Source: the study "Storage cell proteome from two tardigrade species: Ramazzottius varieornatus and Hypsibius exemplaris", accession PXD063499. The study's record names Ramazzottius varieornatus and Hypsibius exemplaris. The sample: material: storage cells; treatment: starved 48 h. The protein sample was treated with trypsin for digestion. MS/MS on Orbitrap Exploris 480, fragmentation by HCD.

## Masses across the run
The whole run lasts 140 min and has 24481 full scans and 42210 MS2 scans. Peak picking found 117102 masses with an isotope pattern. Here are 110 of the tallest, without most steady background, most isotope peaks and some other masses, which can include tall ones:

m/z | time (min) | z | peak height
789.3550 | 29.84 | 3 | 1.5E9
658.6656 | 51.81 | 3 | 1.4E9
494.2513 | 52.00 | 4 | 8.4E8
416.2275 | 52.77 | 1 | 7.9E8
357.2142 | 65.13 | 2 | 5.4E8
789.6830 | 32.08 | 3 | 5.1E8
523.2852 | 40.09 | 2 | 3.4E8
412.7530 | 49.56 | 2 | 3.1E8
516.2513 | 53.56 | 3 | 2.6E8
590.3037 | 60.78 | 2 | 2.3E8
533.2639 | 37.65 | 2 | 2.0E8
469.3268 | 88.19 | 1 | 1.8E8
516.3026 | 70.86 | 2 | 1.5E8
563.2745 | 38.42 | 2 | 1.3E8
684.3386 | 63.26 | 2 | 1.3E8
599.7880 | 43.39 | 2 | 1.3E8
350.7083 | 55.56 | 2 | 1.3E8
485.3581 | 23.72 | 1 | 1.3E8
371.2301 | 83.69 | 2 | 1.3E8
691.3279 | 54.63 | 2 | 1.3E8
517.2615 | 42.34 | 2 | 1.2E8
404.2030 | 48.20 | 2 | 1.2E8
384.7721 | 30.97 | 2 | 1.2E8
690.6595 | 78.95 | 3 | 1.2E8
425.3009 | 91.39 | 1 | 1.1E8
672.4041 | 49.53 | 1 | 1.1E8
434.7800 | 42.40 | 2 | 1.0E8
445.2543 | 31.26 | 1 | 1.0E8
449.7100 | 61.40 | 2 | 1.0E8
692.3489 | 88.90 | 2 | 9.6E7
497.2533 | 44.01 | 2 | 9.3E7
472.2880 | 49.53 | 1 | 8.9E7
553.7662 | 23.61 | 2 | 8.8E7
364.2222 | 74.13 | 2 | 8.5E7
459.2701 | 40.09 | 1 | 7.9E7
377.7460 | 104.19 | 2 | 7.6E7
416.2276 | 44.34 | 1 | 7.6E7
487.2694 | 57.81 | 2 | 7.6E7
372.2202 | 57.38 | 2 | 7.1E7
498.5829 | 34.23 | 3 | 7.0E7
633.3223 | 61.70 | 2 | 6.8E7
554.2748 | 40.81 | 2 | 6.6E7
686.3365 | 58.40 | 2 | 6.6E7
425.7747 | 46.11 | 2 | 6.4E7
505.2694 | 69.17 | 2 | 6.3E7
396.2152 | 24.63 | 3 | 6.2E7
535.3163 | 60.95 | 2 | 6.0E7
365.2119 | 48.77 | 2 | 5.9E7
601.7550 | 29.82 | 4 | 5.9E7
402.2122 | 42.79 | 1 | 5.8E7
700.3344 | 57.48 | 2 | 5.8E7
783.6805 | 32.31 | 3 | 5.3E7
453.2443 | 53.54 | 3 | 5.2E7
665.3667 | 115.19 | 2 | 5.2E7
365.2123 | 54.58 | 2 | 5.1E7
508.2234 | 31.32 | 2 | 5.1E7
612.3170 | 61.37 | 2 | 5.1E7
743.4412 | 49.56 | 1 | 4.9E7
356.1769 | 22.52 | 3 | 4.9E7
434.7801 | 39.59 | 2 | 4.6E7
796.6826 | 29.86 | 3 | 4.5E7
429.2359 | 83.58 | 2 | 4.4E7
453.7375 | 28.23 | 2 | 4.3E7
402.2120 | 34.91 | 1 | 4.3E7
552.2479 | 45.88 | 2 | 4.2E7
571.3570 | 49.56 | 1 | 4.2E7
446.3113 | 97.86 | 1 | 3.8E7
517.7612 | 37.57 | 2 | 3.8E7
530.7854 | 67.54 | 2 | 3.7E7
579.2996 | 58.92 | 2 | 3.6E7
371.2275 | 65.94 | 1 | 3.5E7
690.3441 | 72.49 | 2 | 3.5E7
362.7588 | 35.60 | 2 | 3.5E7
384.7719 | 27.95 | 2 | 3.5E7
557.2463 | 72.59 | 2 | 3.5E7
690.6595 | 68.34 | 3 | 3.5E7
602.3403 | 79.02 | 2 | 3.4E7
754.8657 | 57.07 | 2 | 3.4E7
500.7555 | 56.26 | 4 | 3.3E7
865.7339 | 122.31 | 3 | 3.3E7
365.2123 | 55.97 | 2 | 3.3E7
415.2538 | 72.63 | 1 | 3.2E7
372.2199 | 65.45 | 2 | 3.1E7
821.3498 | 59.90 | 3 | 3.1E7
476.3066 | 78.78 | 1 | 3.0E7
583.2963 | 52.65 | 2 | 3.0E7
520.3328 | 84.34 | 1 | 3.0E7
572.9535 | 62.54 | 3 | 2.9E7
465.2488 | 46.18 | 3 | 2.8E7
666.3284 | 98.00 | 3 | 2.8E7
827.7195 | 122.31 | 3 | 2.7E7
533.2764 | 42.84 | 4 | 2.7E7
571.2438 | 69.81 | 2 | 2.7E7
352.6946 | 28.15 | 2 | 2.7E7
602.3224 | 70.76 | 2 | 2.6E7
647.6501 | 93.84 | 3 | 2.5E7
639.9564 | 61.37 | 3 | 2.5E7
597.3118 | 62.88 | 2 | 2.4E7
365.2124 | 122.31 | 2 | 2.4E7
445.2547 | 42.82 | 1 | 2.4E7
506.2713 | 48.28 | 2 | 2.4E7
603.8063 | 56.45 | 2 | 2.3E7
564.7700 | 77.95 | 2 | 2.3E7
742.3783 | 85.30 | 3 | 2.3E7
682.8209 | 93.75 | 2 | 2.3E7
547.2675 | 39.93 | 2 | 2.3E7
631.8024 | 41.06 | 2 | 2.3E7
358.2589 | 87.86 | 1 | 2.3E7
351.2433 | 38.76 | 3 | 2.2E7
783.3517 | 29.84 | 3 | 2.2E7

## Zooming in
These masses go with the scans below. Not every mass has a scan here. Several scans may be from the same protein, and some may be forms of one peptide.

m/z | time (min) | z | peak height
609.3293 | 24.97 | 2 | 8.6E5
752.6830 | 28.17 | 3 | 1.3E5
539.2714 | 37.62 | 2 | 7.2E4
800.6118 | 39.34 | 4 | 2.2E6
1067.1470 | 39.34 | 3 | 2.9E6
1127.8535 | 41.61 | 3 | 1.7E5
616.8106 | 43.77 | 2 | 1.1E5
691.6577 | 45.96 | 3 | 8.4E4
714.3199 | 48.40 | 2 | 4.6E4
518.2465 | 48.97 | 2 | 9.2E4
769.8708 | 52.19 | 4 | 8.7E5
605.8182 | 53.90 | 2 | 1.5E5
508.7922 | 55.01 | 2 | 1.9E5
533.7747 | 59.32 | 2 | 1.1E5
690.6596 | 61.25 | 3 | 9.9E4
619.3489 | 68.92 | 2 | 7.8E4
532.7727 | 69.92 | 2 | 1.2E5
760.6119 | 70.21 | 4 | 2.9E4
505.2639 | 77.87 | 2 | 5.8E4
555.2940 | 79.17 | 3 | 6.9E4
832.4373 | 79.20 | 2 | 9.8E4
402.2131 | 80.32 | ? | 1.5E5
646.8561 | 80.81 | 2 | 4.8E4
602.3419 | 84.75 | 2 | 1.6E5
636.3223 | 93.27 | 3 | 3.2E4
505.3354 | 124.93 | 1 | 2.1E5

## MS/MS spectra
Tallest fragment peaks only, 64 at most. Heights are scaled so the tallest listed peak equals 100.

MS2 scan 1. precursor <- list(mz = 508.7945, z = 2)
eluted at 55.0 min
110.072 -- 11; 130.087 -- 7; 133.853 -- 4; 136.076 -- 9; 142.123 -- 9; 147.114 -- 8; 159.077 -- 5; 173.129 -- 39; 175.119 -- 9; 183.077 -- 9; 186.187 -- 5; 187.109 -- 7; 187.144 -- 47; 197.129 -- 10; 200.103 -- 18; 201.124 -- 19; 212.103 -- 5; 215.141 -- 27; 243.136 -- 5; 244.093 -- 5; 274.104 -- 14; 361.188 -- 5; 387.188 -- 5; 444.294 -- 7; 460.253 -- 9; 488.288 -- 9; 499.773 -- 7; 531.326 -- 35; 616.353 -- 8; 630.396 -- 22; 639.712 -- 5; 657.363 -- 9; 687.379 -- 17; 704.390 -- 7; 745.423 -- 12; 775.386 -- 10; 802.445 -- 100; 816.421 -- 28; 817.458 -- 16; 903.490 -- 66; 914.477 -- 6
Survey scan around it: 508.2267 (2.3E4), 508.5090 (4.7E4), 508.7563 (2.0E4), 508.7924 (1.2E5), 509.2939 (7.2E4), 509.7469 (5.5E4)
Interpretation: ITGDVSGIVR, highly likely
Annotated peaks:
- TG internal, 159.077
- y1, 175.119
- VS internal, 187.109
- a2, 187.144
- b2-H2O, 197.129
- b2, 215.141
- TGD internal, 274.104
- b4, 387.188
- y4, 444.294
- y5, 531.326
- y6, 630.396
- y7, 745.423
- y8, 802.445
- y9, 903.490

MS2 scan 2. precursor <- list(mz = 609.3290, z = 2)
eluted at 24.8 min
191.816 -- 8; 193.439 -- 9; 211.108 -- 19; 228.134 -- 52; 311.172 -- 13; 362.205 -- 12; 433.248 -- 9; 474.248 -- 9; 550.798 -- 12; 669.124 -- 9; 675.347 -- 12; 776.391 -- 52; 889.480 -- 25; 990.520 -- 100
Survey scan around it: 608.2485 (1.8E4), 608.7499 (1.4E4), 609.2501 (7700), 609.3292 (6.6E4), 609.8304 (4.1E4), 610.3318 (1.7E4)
Interpretation: VQTITNQASQK, almost certain
Annotated peaks:
- b2-NH3, 211.108
- b2, 228.134
- b3-H2O, 311.172
- y3, 362.205
- y4, 433.248
- y10-H2O++, 550.798
- y6, 675.347
- y7, 776.391
- y8, 889.480
- y9, 990.520

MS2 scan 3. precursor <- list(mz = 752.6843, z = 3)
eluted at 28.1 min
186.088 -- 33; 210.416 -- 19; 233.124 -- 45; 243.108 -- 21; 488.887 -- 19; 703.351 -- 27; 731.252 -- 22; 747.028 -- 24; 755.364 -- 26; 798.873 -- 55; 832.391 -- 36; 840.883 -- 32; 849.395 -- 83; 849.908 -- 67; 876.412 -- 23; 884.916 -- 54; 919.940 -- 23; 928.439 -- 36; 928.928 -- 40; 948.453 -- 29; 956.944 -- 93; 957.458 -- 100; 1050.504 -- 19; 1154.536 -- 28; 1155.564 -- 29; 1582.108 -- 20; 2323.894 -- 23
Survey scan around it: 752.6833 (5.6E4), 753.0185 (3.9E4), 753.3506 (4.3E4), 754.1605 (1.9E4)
Interpretation: TGGQGSATSINQANHEANAQGSR, highly likely
Annotated peaks:
- GQ internal, 186.088
- NQ internal, 243.108
- y7, 703.351
- y14++, 755.364
- y15++, 798.873
- y8, 832.391
- y16-NH3++, 840.883
- y16++, 849.395
- y17-NH3++, 876.412
- y17++, 884.916
- y18-NH3++, 919.940
- y18++, 928.439
- y19++, 956.944
- y11, 1154.536

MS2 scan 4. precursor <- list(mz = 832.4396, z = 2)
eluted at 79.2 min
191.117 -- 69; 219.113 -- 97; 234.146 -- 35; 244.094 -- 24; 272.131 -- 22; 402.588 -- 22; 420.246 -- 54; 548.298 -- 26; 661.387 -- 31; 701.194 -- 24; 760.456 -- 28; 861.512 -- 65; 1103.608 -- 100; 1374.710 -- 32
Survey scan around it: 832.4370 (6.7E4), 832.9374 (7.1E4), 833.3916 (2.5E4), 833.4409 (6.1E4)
Interpretation: FAAGDVNQTVLQSVSK, almost certain
Annotated peaks:
- a2, 191.117
- b2, 219.113
- y2, 234.146
- AGD internal, 244.094
- y4, 420.246
- y5, 548.298
- y6, 661.387
- y7, 760.456
- y8, 861.512
- y10, 1103.608
- y13, 1374.710

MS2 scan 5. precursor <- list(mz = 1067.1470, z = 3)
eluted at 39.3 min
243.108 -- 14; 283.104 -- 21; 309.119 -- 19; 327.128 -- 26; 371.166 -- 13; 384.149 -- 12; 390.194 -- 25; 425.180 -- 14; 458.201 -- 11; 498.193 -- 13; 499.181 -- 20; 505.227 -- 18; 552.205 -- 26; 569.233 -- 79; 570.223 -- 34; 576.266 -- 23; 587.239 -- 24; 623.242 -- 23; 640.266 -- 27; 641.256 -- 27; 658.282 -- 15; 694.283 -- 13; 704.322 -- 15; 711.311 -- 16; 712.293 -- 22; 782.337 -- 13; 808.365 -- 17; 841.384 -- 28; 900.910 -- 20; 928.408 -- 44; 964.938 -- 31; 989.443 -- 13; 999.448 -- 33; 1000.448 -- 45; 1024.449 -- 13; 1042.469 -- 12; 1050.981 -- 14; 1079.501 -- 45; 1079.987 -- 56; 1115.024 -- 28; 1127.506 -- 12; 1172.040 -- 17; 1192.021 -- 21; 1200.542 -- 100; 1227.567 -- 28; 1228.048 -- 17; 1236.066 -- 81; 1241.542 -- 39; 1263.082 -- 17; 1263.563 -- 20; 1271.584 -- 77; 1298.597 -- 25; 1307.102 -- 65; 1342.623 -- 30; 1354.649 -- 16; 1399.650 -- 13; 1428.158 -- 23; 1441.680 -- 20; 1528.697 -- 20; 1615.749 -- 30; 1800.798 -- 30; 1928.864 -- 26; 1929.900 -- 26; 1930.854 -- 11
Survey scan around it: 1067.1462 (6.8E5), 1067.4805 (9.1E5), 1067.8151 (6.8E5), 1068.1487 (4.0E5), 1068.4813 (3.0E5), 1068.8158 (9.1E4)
Interpretation: ESQGNAAAAGNAGTAGAGQSSSINQASHQADQDK, almost certain
Annotated peaks:
- NQ internal, 243.108
- b3-H2O, 327.128
- QGNA internal, 371.166
- b4-H2O, 384.149
- y3, 390.194
- b5-H2O, 498.193
- b5-NH3, 499.181
- y4, 505.227
- b6-H2O, 569.233
- b6-NH3, 570.223
- y5, 576.266
- b6, 587.239
- b7-H2O, 640.266
- b7-NH3, 641.256
- b7, 658.282
- y6, 704.322
- b8-H2O, 711.311
- b8-NH3, 712.293
- b9-H2O, 782.337
- y15++, 808.365
- y7, 841.384
- y17++, 900.910
- y8, 928.408
- y19++, 964.938
- y9, 999.448
- y20++, 1000.448
- b12-H2O, 1024.449
- b12, 1042.469
- y21++, 1050.981
- y22++, 1079.501
- y23++, 1115.024
- y10, 1127.506
- y24++, 1172.040
- y25-NH3++, 1192.021
- b14, 1200.542
- y26-NH3++, 1227.567
- y26++, 1236.066
- y11, 1241.542
- y27-NH3++, 1263.082
- b15, 1271.584
- y28-NH3++, 1298.597
- y28++, 1307.102
- y29++, 1342.623
- y12, 1354.649
- y30++, 1399.650
- y31++, 1428.158
- y13, 1441.680
- y14, 1528.697
- y15, 1615.749
- y17, 1800.798
- y19, 1928.864

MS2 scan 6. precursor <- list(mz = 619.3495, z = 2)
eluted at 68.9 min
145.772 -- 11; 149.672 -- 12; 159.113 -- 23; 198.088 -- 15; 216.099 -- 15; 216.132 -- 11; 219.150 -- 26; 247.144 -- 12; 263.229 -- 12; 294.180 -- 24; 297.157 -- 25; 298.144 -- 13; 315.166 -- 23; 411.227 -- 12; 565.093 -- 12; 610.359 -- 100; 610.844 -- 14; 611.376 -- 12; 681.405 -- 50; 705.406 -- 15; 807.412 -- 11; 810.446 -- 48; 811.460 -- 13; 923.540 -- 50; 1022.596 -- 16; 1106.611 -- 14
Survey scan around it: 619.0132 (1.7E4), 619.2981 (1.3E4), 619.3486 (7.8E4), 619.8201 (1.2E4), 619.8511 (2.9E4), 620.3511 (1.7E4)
Interpretation: QSVLEAPLPGAR, highly likely
Annotated peaks:
- b2-H2O, 198.088
- b2, 216.099
- b3-H2O, 297.157
- b3-NH3, 298.144
- b3, 315.166
- b4-NH3, 411.227
- y6, 610.359
- prec-NH3++, 610.844
- y7, 681.405
- y8, 810.446
- y9, 923.540
- y10, 1022.596

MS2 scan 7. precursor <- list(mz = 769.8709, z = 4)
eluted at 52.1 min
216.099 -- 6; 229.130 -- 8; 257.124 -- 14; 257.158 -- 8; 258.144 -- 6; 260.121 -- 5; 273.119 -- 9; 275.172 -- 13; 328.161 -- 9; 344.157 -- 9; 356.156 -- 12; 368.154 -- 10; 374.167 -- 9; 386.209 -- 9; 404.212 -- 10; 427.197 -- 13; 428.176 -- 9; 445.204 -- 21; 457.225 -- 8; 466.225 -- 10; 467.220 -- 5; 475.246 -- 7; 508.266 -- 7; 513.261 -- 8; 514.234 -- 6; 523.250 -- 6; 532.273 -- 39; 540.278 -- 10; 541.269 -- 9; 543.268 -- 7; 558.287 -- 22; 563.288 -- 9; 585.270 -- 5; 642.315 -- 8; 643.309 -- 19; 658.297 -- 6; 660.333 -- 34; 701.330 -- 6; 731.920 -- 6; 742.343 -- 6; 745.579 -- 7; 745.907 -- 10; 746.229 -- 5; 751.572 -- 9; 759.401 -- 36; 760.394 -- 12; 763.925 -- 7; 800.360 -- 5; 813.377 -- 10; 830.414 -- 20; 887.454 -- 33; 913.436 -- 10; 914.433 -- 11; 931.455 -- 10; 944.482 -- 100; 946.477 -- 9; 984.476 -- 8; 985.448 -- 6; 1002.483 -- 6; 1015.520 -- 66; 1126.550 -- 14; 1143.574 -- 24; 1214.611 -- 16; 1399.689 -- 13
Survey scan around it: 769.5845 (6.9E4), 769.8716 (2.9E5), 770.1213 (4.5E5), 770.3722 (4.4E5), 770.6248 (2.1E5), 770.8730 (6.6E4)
Interpretation: TASNALSANTATGSQGSSAGGAAQAGGAVQGAEQK, almost certain
Annotated peaks:
- NT internal, 216.099
- QAG internal, 257.124
- y2-NH3, 258.144
- b3, 260.121
- ASN internal, 273.119
- y2, 275.172
- GAAQ internal, 328.161
- ASNA internal, 344.157
- b4-H2O, 356.156
- b4, 374.167
- y3-H2O, 386.209
- y3, 404.212
- b5-H2O, 427.197
- b5-NH3, 428.176
- b5, 445.204
- y4, 475.246
- y11++, 508.266
- y5, 532.273
- b6-H2O, 540.278
- b6-NH3, 541.269
- b6, 558.287
- y12-H2O++, 563.288
- y6-H2O, 642.315
- y6-NH3, 643.309
- y6, 660.333
- y7, 759.401
- b9-NH3, 813.377
- b9, 830.414
- y9, 887.454
- b10-H2O, 913.436
- b10-NH3, 914.433
- b10, 931.455
- y10, 944.482
- b11-H2O, 984.476
- b11-NH3, 985.448
- b11, 1002.483
- y11, 1015.520
- y12-NH3, 1126.550
- y12, 1143.574
- y13, 1214.611
- y16, 1399.689

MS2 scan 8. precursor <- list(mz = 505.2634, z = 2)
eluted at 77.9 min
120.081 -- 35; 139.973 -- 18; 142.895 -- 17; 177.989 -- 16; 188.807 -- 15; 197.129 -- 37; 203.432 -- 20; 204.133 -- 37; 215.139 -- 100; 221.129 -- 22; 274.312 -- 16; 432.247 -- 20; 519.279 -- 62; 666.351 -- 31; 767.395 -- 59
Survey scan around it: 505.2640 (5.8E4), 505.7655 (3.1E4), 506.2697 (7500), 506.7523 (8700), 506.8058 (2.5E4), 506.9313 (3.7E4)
Interpretation: EITFSLDGK, highly likely
Annotated peaks:
- imm(F), 120.081
- y2, 204.133
- a2, 215.139
- y4, 432.247
- y5, 519.279
- y6, 666.351
- y7, 767.395

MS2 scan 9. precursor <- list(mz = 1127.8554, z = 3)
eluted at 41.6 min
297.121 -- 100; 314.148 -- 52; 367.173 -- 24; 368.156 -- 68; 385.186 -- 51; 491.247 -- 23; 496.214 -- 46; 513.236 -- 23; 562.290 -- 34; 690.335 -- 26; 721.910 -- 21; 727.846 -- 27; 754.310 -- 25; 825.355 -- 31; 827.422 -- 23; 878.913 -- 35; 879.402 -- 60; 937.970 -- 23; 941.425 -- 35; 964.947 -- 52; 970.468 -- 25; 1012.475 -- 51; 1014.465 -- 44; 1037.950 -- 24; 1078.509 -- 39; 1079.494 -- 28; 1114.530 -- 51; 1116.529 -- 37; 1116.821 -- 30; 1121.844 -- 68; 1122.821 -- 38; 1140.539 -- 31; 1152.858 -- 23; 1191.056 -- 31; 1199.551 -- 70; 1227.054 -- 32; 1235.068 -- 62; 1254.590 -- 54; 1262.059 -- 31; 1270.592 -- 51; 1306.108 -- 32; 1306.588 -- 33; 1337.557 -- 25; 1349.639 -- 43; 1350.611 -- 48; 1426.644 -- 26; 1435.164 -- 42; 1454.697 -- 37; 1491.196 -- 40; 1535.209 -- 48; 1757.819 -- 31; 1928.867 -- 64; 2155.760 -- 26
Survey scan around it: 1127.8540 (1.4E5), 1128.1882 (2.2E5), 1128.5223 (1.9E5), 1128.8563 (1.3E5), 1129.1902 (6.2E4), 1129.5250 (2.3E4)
Interpretation: QGQAQGNSAAAGNAGAVGDGSASSINQANHQATQDK, almost certain
Annotated peaks:
- b3-NH3, 297.121
- b3, 314.148
- b4-H2O, 367.173
- b4-NH3, 368.156
- b4, 385.186
- y4, 491.247
- b5-NH3, 496.214
- b5, 513.236
- y5, 562.290
- y6, 690.335
- y13++, 727.846
- b8-NH3, 754.310
- b9-NH3, 825.355
- y17++, 878.913
- y8, 941.425
- y19++, 964.947
- y9, 1012.475
- y20++, 1014.465
- y22++, 1078.509
- prec-H2O+++, 1121.844
- y10, 1140.539
- y25-NH3++, 1191.056
- y25++, 1199.551
- y26++, 1235.068
- y11, 1254.590
- y27-NH3++, 1262.059
- y27++, 1270.592
- y28++, 1306.108
- b16-NH3, 1337.557
- y29++, 1349.639
- y31-NH3++, 1426.644
- y31++, 1435.164
- y13, 1454.697
- y19, 1928.867

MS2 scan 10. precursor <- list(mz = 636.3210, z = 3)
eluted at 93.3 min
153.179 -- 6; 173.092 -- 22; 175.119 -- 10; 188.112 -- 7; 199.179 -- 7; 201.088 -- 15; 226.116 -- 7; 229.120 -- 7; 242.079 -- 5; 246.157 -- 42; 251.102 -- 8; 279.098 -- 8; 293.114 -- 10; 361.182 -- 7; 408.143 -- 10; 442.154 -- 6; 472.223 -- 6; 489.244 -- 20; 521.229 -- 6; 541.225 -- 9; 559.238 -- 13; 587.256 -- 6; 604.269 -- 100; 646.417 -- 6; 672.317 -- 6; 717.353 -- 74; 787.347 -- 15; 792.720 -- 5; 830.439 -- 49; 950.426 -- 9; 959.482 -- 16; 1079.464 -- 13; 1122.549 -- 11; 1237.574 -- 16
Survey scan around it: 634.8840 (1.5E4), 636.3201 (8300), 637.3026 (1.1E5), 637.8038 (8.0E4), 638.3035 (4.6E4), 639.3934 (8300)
Interpretation: unidentified

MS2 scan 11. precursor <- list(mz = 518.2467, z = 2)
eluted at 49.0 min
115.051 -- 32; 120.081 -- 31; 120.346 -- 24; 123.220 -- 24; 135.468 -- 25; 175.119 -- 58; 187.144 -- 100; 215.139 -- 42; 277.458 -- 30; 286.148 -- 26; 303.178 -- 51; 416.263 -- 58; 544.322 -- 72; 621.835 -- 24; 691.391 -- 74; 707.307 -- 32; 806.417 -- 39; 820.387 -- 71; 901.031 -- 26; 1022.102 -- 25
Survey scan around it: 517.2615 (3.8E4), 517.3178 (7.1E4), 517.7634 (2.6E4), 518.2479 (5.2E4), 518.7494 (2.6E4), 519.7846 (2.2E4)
Interpretation: GGDDFQIQR, almost certain
Annotated peaks:
- b2, 115.051
- imm(F), 120.081
- y1, 175.119
- y2-NH3, 286.148
- y2, 303.178
- y3, 416.263
- y4, 544.322
- y5, 691.391
- y6, 806.417

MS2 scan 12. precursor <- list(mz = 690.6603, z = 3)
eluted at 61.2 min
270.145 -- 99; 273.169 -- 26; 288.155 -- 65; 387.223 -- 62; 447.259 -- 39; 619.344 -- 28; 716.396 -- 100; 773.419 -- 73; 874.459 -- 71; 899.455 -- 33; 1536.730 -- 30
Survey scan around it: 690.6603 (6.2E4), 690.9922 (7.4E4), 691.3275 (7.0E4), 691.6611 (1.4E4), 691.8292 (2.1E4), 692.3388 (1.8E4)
Interpretation: SSIVFGNSDDSSTGPTAAQTK, highly likely
Annotated peaks:
- b3-H2O, 270.145
- b3, 288.155
- b4, 387.223
- y4, 447.259
- y6, 619.344
- y7, 716.396
- y8, 773.419
- y9, 874.459

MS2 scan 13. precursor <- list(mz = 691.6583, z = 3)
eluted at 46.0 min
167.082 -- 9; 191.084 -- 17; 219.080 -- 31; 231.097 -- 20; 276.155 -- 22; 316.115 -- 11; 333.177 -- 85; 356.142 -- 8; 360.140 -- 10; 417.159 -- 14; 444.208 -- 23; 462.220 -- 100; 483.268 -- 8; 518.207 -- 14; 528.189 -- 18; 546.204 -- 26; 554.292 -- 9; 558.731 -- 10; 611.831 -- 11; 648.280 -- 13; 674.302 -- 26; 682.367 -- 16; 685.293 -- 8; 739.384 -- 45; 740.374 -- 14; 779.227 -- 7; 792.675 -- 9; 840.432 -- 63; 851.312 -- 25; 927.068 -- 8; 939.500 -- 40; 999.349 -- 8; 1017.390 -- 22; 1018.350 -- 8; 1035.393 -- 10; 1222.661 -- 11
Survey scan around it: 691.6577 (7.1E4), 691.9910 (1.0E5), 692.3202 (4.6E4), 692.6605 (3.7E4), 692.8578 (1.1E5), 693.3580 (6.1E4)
Interpretation: M(ox)AESVDSDPSVVTGGAAGAAHK, highly likely
Annotated peaks:
- a2, 191.084
- b2, 219.080
- VDSD internal, 417.159
- y5, 483.268
- y14++, 611.831
- y8, 682.367
- y9, 739.384
- y10, 840.432
- b8, 851.312
- y11, 939.500
- b10-H2O, 1017.390
- b10, 1035.393
- y14, 1222.661

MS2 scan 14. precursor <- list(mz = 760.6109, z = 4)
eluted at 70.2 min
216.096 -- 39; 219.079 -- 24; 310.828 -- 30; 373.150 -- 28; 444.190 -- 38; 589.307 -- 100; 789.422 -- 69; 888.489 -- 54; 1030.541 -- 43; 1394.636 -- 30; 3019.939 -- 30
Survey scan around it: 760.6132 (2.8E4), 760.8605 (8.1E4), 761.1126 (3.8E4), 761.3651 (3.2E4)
Interpretation: NEGDASAAAAAAADHSGVAPQM(ox)AAVSLGAGQTR, about even
Annotated peaks:
- a2, 216.096
- M(ox)A internal, 219.079
- APQM(ox) internal, 444.190
- y6, 589.307
- y8, 789.422
- y9, 888.489

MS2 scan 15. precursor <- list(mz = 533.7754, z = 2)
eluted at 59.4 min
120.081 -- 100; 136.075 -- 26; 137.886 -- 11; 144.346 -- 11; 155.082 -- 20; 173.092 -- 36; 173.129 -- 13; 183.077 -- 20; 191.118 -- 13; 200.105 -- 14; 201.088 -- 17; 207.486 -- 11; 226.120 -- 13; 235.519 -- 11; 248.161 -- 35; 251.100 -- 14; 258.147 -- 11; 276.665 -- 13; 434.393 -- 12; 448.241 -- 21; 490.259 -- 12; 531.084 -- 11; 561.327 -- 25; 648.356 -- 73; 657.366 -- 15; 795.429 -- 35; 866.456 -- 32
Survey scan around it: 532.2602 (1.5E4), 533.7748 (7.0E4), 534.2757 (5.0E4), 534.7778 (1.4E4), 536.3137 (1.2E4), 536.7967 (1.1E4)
Interpretation: EAAFSLAETK, almost certain
Annotated peaks:
- imm(F), 120.081
- a2, 173.092
- b2-H2O, 183.077
- b2, 201.088
- y2, 248.161
- y4, 448.241
- y5, 561.327
- y6, 648.356
- y7, 795.429
- y8, 866.456

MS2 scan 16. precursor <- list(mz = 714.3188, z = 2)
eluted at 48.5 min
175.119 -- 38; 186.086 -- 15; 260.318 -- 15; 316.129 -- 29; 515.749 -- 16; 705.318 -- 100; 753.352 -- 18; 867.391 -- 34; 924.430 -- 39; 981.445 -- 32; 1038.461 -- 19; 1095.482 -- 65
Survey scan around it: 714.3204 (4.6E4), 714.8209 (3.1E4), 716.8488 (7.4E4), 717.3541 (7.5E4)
Interpretation: QGFGGGGGGSQTFDR, almost certain
Annotated peaks:
- y1, 175.119
- b2, 186.086
- b3-NH3, 316.129
- prec-H2O++, 705.318
- y6, 753.352
- y8, 867.391
- y9, 924.430
- y10, 981.445
- y11, 1038.461
- y12, 1095.482

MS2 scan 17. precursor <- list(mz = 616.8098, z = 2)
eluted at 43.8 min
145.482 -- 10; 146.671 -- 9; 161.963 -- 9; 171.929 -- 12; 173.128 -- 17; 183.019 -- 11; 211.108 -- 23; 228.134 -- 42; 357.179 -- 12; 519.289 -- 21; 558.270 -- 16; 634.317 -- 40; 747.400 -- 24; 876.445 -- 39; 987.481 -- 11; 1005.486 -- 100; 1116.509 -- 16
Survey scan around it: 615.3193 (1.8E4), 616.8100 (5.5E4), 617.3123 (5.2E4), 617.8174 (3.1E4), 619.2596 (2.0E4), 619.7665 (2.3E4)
Interpretation: VQEEIDSTVGR, almost certain
Annotated peaks:
- b2-NH3, 211.108
- b2, 228.134
- b3, 357.179
- y5, 519.289
- y10-H2O++, 558.270
- y6, 634.317
- y7, 747.400
- y8, 876.445
- y9-H2O, 987.481
- y9, 1005.486
- y10-NH3, 1116.509

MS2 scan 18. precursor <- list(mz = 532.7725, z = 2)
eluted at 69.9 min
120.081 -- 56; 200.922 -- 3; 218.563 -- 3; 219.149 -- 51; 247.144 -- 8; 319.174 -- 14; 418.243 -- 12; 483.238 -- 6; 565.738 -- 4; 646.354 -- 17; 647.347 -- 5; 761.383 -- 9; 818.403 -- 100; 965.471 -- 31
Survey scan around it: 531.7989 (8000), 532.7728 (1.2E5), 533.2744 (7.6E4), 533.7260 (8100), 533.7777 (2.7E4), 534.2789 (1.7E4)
Interpretation: VFGDDLVSGR, almost certain
Annotated peaks:
- imm(F), 120.081
- a2, 219.149
- b2, 247.144
- y3, 319.174
- y4, 418.243
- y9++, 483.238
- y6, 646.354
- y7, 761.383
- y8, 818.403
- y9, 965.471

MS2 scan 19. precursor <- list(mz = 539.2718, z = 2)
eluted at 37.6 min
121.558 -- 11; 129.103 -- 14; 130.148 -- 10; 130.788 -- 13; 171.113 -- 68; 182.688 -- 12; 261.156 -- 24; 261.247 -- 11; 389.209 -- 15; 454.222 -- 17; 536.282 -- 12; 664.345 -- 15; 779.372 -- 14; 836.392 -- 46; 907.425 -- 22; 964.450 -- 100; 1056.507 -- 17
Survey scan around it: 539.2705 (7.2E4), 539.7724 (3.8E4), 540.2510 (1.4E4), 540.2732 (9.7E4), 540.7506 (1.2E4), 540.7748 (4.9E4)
Interpretation: LGAGDQFQNK, almost certain
Annotated peaks:
- y1-H2O, 129.103
- b2, 171.113
- y2, 261.156
- y3, 389.209
- y8++, 454.222
- y4, 536.282
- y5, 664.345
- y6, 779.372
- y7, 836.392
- y8, 907.425
- y9, 964.450

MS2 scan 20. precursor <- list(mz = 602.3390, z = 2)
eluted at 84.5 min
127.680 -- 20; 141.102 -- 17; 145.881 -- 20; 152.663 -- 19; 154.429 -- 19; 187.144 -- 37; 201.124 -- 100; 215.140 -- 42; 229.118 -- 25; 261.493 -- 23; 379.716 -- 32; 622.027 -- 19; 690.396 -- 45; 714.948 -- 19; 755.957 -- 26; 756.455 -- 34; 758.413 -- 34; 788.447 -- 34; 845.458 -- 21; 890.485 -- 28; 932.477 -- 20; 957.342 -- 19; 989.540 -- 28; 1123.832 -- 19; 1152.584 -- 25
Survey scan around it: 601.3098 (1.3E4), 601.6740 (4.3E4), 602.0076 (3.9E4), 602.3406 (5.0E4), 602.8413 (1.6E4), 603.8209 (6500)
Interpretation: none found

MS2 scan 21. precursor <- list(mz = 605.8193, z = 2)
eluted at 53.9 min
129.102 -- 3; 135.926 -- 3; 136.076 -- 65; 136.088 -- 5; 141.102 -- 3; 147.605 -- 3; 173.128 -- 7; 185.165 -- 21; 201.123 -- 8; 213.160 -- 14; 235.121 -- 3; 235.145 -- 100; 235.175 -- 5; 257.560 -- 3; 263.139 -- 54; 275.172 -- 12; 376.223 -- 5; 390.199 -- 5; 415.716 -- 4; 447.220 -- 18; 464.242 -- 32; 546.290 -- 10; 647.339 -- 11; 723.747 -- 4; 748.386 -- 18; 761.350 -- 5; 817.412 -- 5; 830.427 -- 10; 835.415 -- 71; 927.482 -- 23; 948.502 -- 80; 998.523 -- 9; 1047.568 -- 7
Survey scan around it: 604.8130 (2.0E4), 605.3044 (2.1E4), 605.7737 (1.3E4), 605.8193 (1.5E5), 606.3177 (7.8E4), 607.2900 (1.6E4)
Interpretation: YVISTTVGDGAK, almost certain
Annotated peaks:
- y1-H2O, 129.102
- imm(Y), 136.076
- VI-CO internal, 185.165
- y2-NH3, 201.123
- VI internal, 213.160
- a2, 235.145
- b2, 263.139
- y3, 275.172
- b3, 376.223
- y4, 390.199
- y5, 447.220
- y6, 546.290
- y7, 647.339
- y8, 748.386
- y9-H2O, 817.412
- y9, 835.415
- y10, 948.502
- y11, 1047.568

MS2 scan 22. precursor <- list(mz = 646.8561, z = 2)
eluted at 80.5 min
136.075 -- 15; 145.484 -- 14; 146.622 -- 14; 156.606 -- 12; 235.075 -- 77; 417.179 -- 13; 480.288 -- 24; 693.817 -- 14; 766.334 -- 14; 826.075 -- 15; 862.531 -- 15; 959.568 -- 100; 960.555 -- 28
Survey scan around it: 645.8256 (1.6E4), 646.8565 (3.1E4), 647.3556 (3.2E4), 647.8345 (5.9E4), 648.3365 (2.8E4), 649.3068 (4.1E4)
Interpretation: SM(ox)VPQYALVLR, more likely than not
Annotated peaks:
- imm(Y), 136.075
- b2, 235.075
- y8++, 480.288
- y7, 862.531
- y8, 959.568

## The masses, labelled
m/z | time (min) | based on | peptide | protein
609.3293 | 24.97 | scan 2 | VQTITNQASQK | Uncharacterized protein (A0A1W0WXB0)
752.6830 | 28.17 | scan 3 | TGGQGSATSINQANHEANAQGSR | Uncharacterized protein (A0A1W0WI60)
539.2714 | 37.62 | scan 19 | LGAGDQFQNK | Ras-related protein Rab-3 (A0A1W0XEV8)
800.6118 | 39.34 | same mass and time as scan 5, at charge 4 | ESQGNAAAAGNAGTAGAGQSSSINQASHQADQDK | Uncharacterized protein (A0A1W0WXB0)
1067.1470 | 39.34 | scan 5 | ESQGNAAAAGNAGTAGAGQSSSINQASHQADQDK | Uncharacterized protein (A0A1W0WXB0)
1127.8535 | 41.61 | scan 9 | QGQAQGNSAAAGNAGAVGDGSASSINQANHQATQDK | a variant or close relative of Uncharacterized protein (A0A1W0WXB0)
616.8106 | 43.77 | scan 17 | VQEEIDSTVGR | Cytochrome P450 2J5 (A0A1W0X5Z7)
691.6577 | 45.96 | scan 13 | M(ox)AESVDSDPSVVTGGAAGAAHK | Ras-related protein Rab-3 (A0A1W0XEV8)
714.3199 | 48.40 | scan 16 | QGFGGGGGGSQTFDR | RRM domain-containing protein (A0A1W0W9N0)
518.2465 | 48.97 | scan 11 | GGDDFQIQR | RRM domain-containing protein (A0A1W0W9N0)
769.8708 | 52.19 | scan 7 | TASNALSANTATGSQGSSAGGAAQAGGAVQGAEQK | Uncharacterized protein (A0A1W0WXB0)
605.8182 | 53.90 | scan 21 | YVISTTVGDGAK | Diphosphomevalonate decarboxylase (A0A1W0X1U4)
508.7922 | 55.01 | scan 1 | ITGDVSGIVR | Diphosphomevalonate decarboxylase (A0A1W0X1U4)
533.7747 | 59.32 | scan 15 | EAAFSLAETK | V-type proton ATPase subunit D (A0A1W0WZB3)
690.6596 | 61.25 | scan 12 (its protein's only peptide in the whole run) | SSIVFGNSDDSSTGPTAAQTK | Microtubule-associated protein Jupiter (A0A9X6NGI7) (rests on one peptide)
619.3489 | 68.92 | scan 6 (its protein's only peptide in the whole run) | QSVLEAPLPGAR | Peroxidasin-like protein (A0A9X6NDG6) (rests on one peptide)
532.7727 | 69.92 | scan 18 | VFGDDLVSGR | Cytochrome P450 2J5 (A0A1W0X5Z7)
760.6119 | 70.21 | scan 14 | NEGDASAAAAAAADHSGVAPQM(ox)AAVSLGAGQTR (uncertain) | RRM domain-containing protein (A0A1W0W9N0), if the peptide is right
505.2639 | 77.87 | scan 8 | EITFSLDGK | Diphosphomevalonate decarboxylase (A0A1W0X1U4)
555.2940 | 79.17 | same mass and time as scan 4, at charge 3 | FAAGDVNQTVLQSVSK | V-type proton ATPase subunit D (A0A1W0WZB3)
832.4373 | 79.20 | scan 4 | FAAGDVNQTVLQSVSK | V-type proton ATPase subunit D (A0A1W0WZB3)
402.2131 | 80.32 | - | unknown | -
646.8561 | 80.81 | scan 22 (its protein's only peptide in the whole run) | SM(ox)VPQYALVLR (uncertain) | Sodium/potassium-transporting ATPase subunit alpha (A0A1W0WUM2), if the peptide is right (rests on one peptide)
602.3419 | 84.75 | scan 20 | unknown | -
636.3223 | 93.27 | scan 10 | unknown | -
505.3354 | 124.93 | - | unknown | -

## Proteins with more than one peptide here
- Scans 1, 8 and 21: 3 peptides of Diphosphomevalonate decarboxylase (BV898_04671, A0A1W0X1U4). These scans cover residues 60-68, 136-145 and 357-368 of its 373 residues.
- Scans 2, 5, 7 and 9: 4 peptides of Uncharacterized protein (BV898_06106, A0A1W0WXB0) or of its close relatives.
- Scans 4 and 15: 2 peptides of V-type proton ATPase subunit D (BV898_05577, A0A1W0WZB3). These scans cover residues 64-89 of its 249 residues.
- Scans 11 and 16: 2 peptides of RRM domain-containing protein (BV898_13802, A0A1W0W9N0). These scans cover residues 199-213 and 375-383 of its 741 residues. Scan 14 may belong here too.
- Scans 13 and 19: 2 peptides of Ras-related protein Rab-3 (BV898_00103, A0A1W0XEV8). These scans cover residues 191-212 and 218-227 of its 235 residues.
- Scans 17 and 18: 2 peptides of Cytochrome P450 2J5 (BV898_03037, A0A1W0X5Z7). These scans cover residues 85-94 and 327-337 of its 493 residues.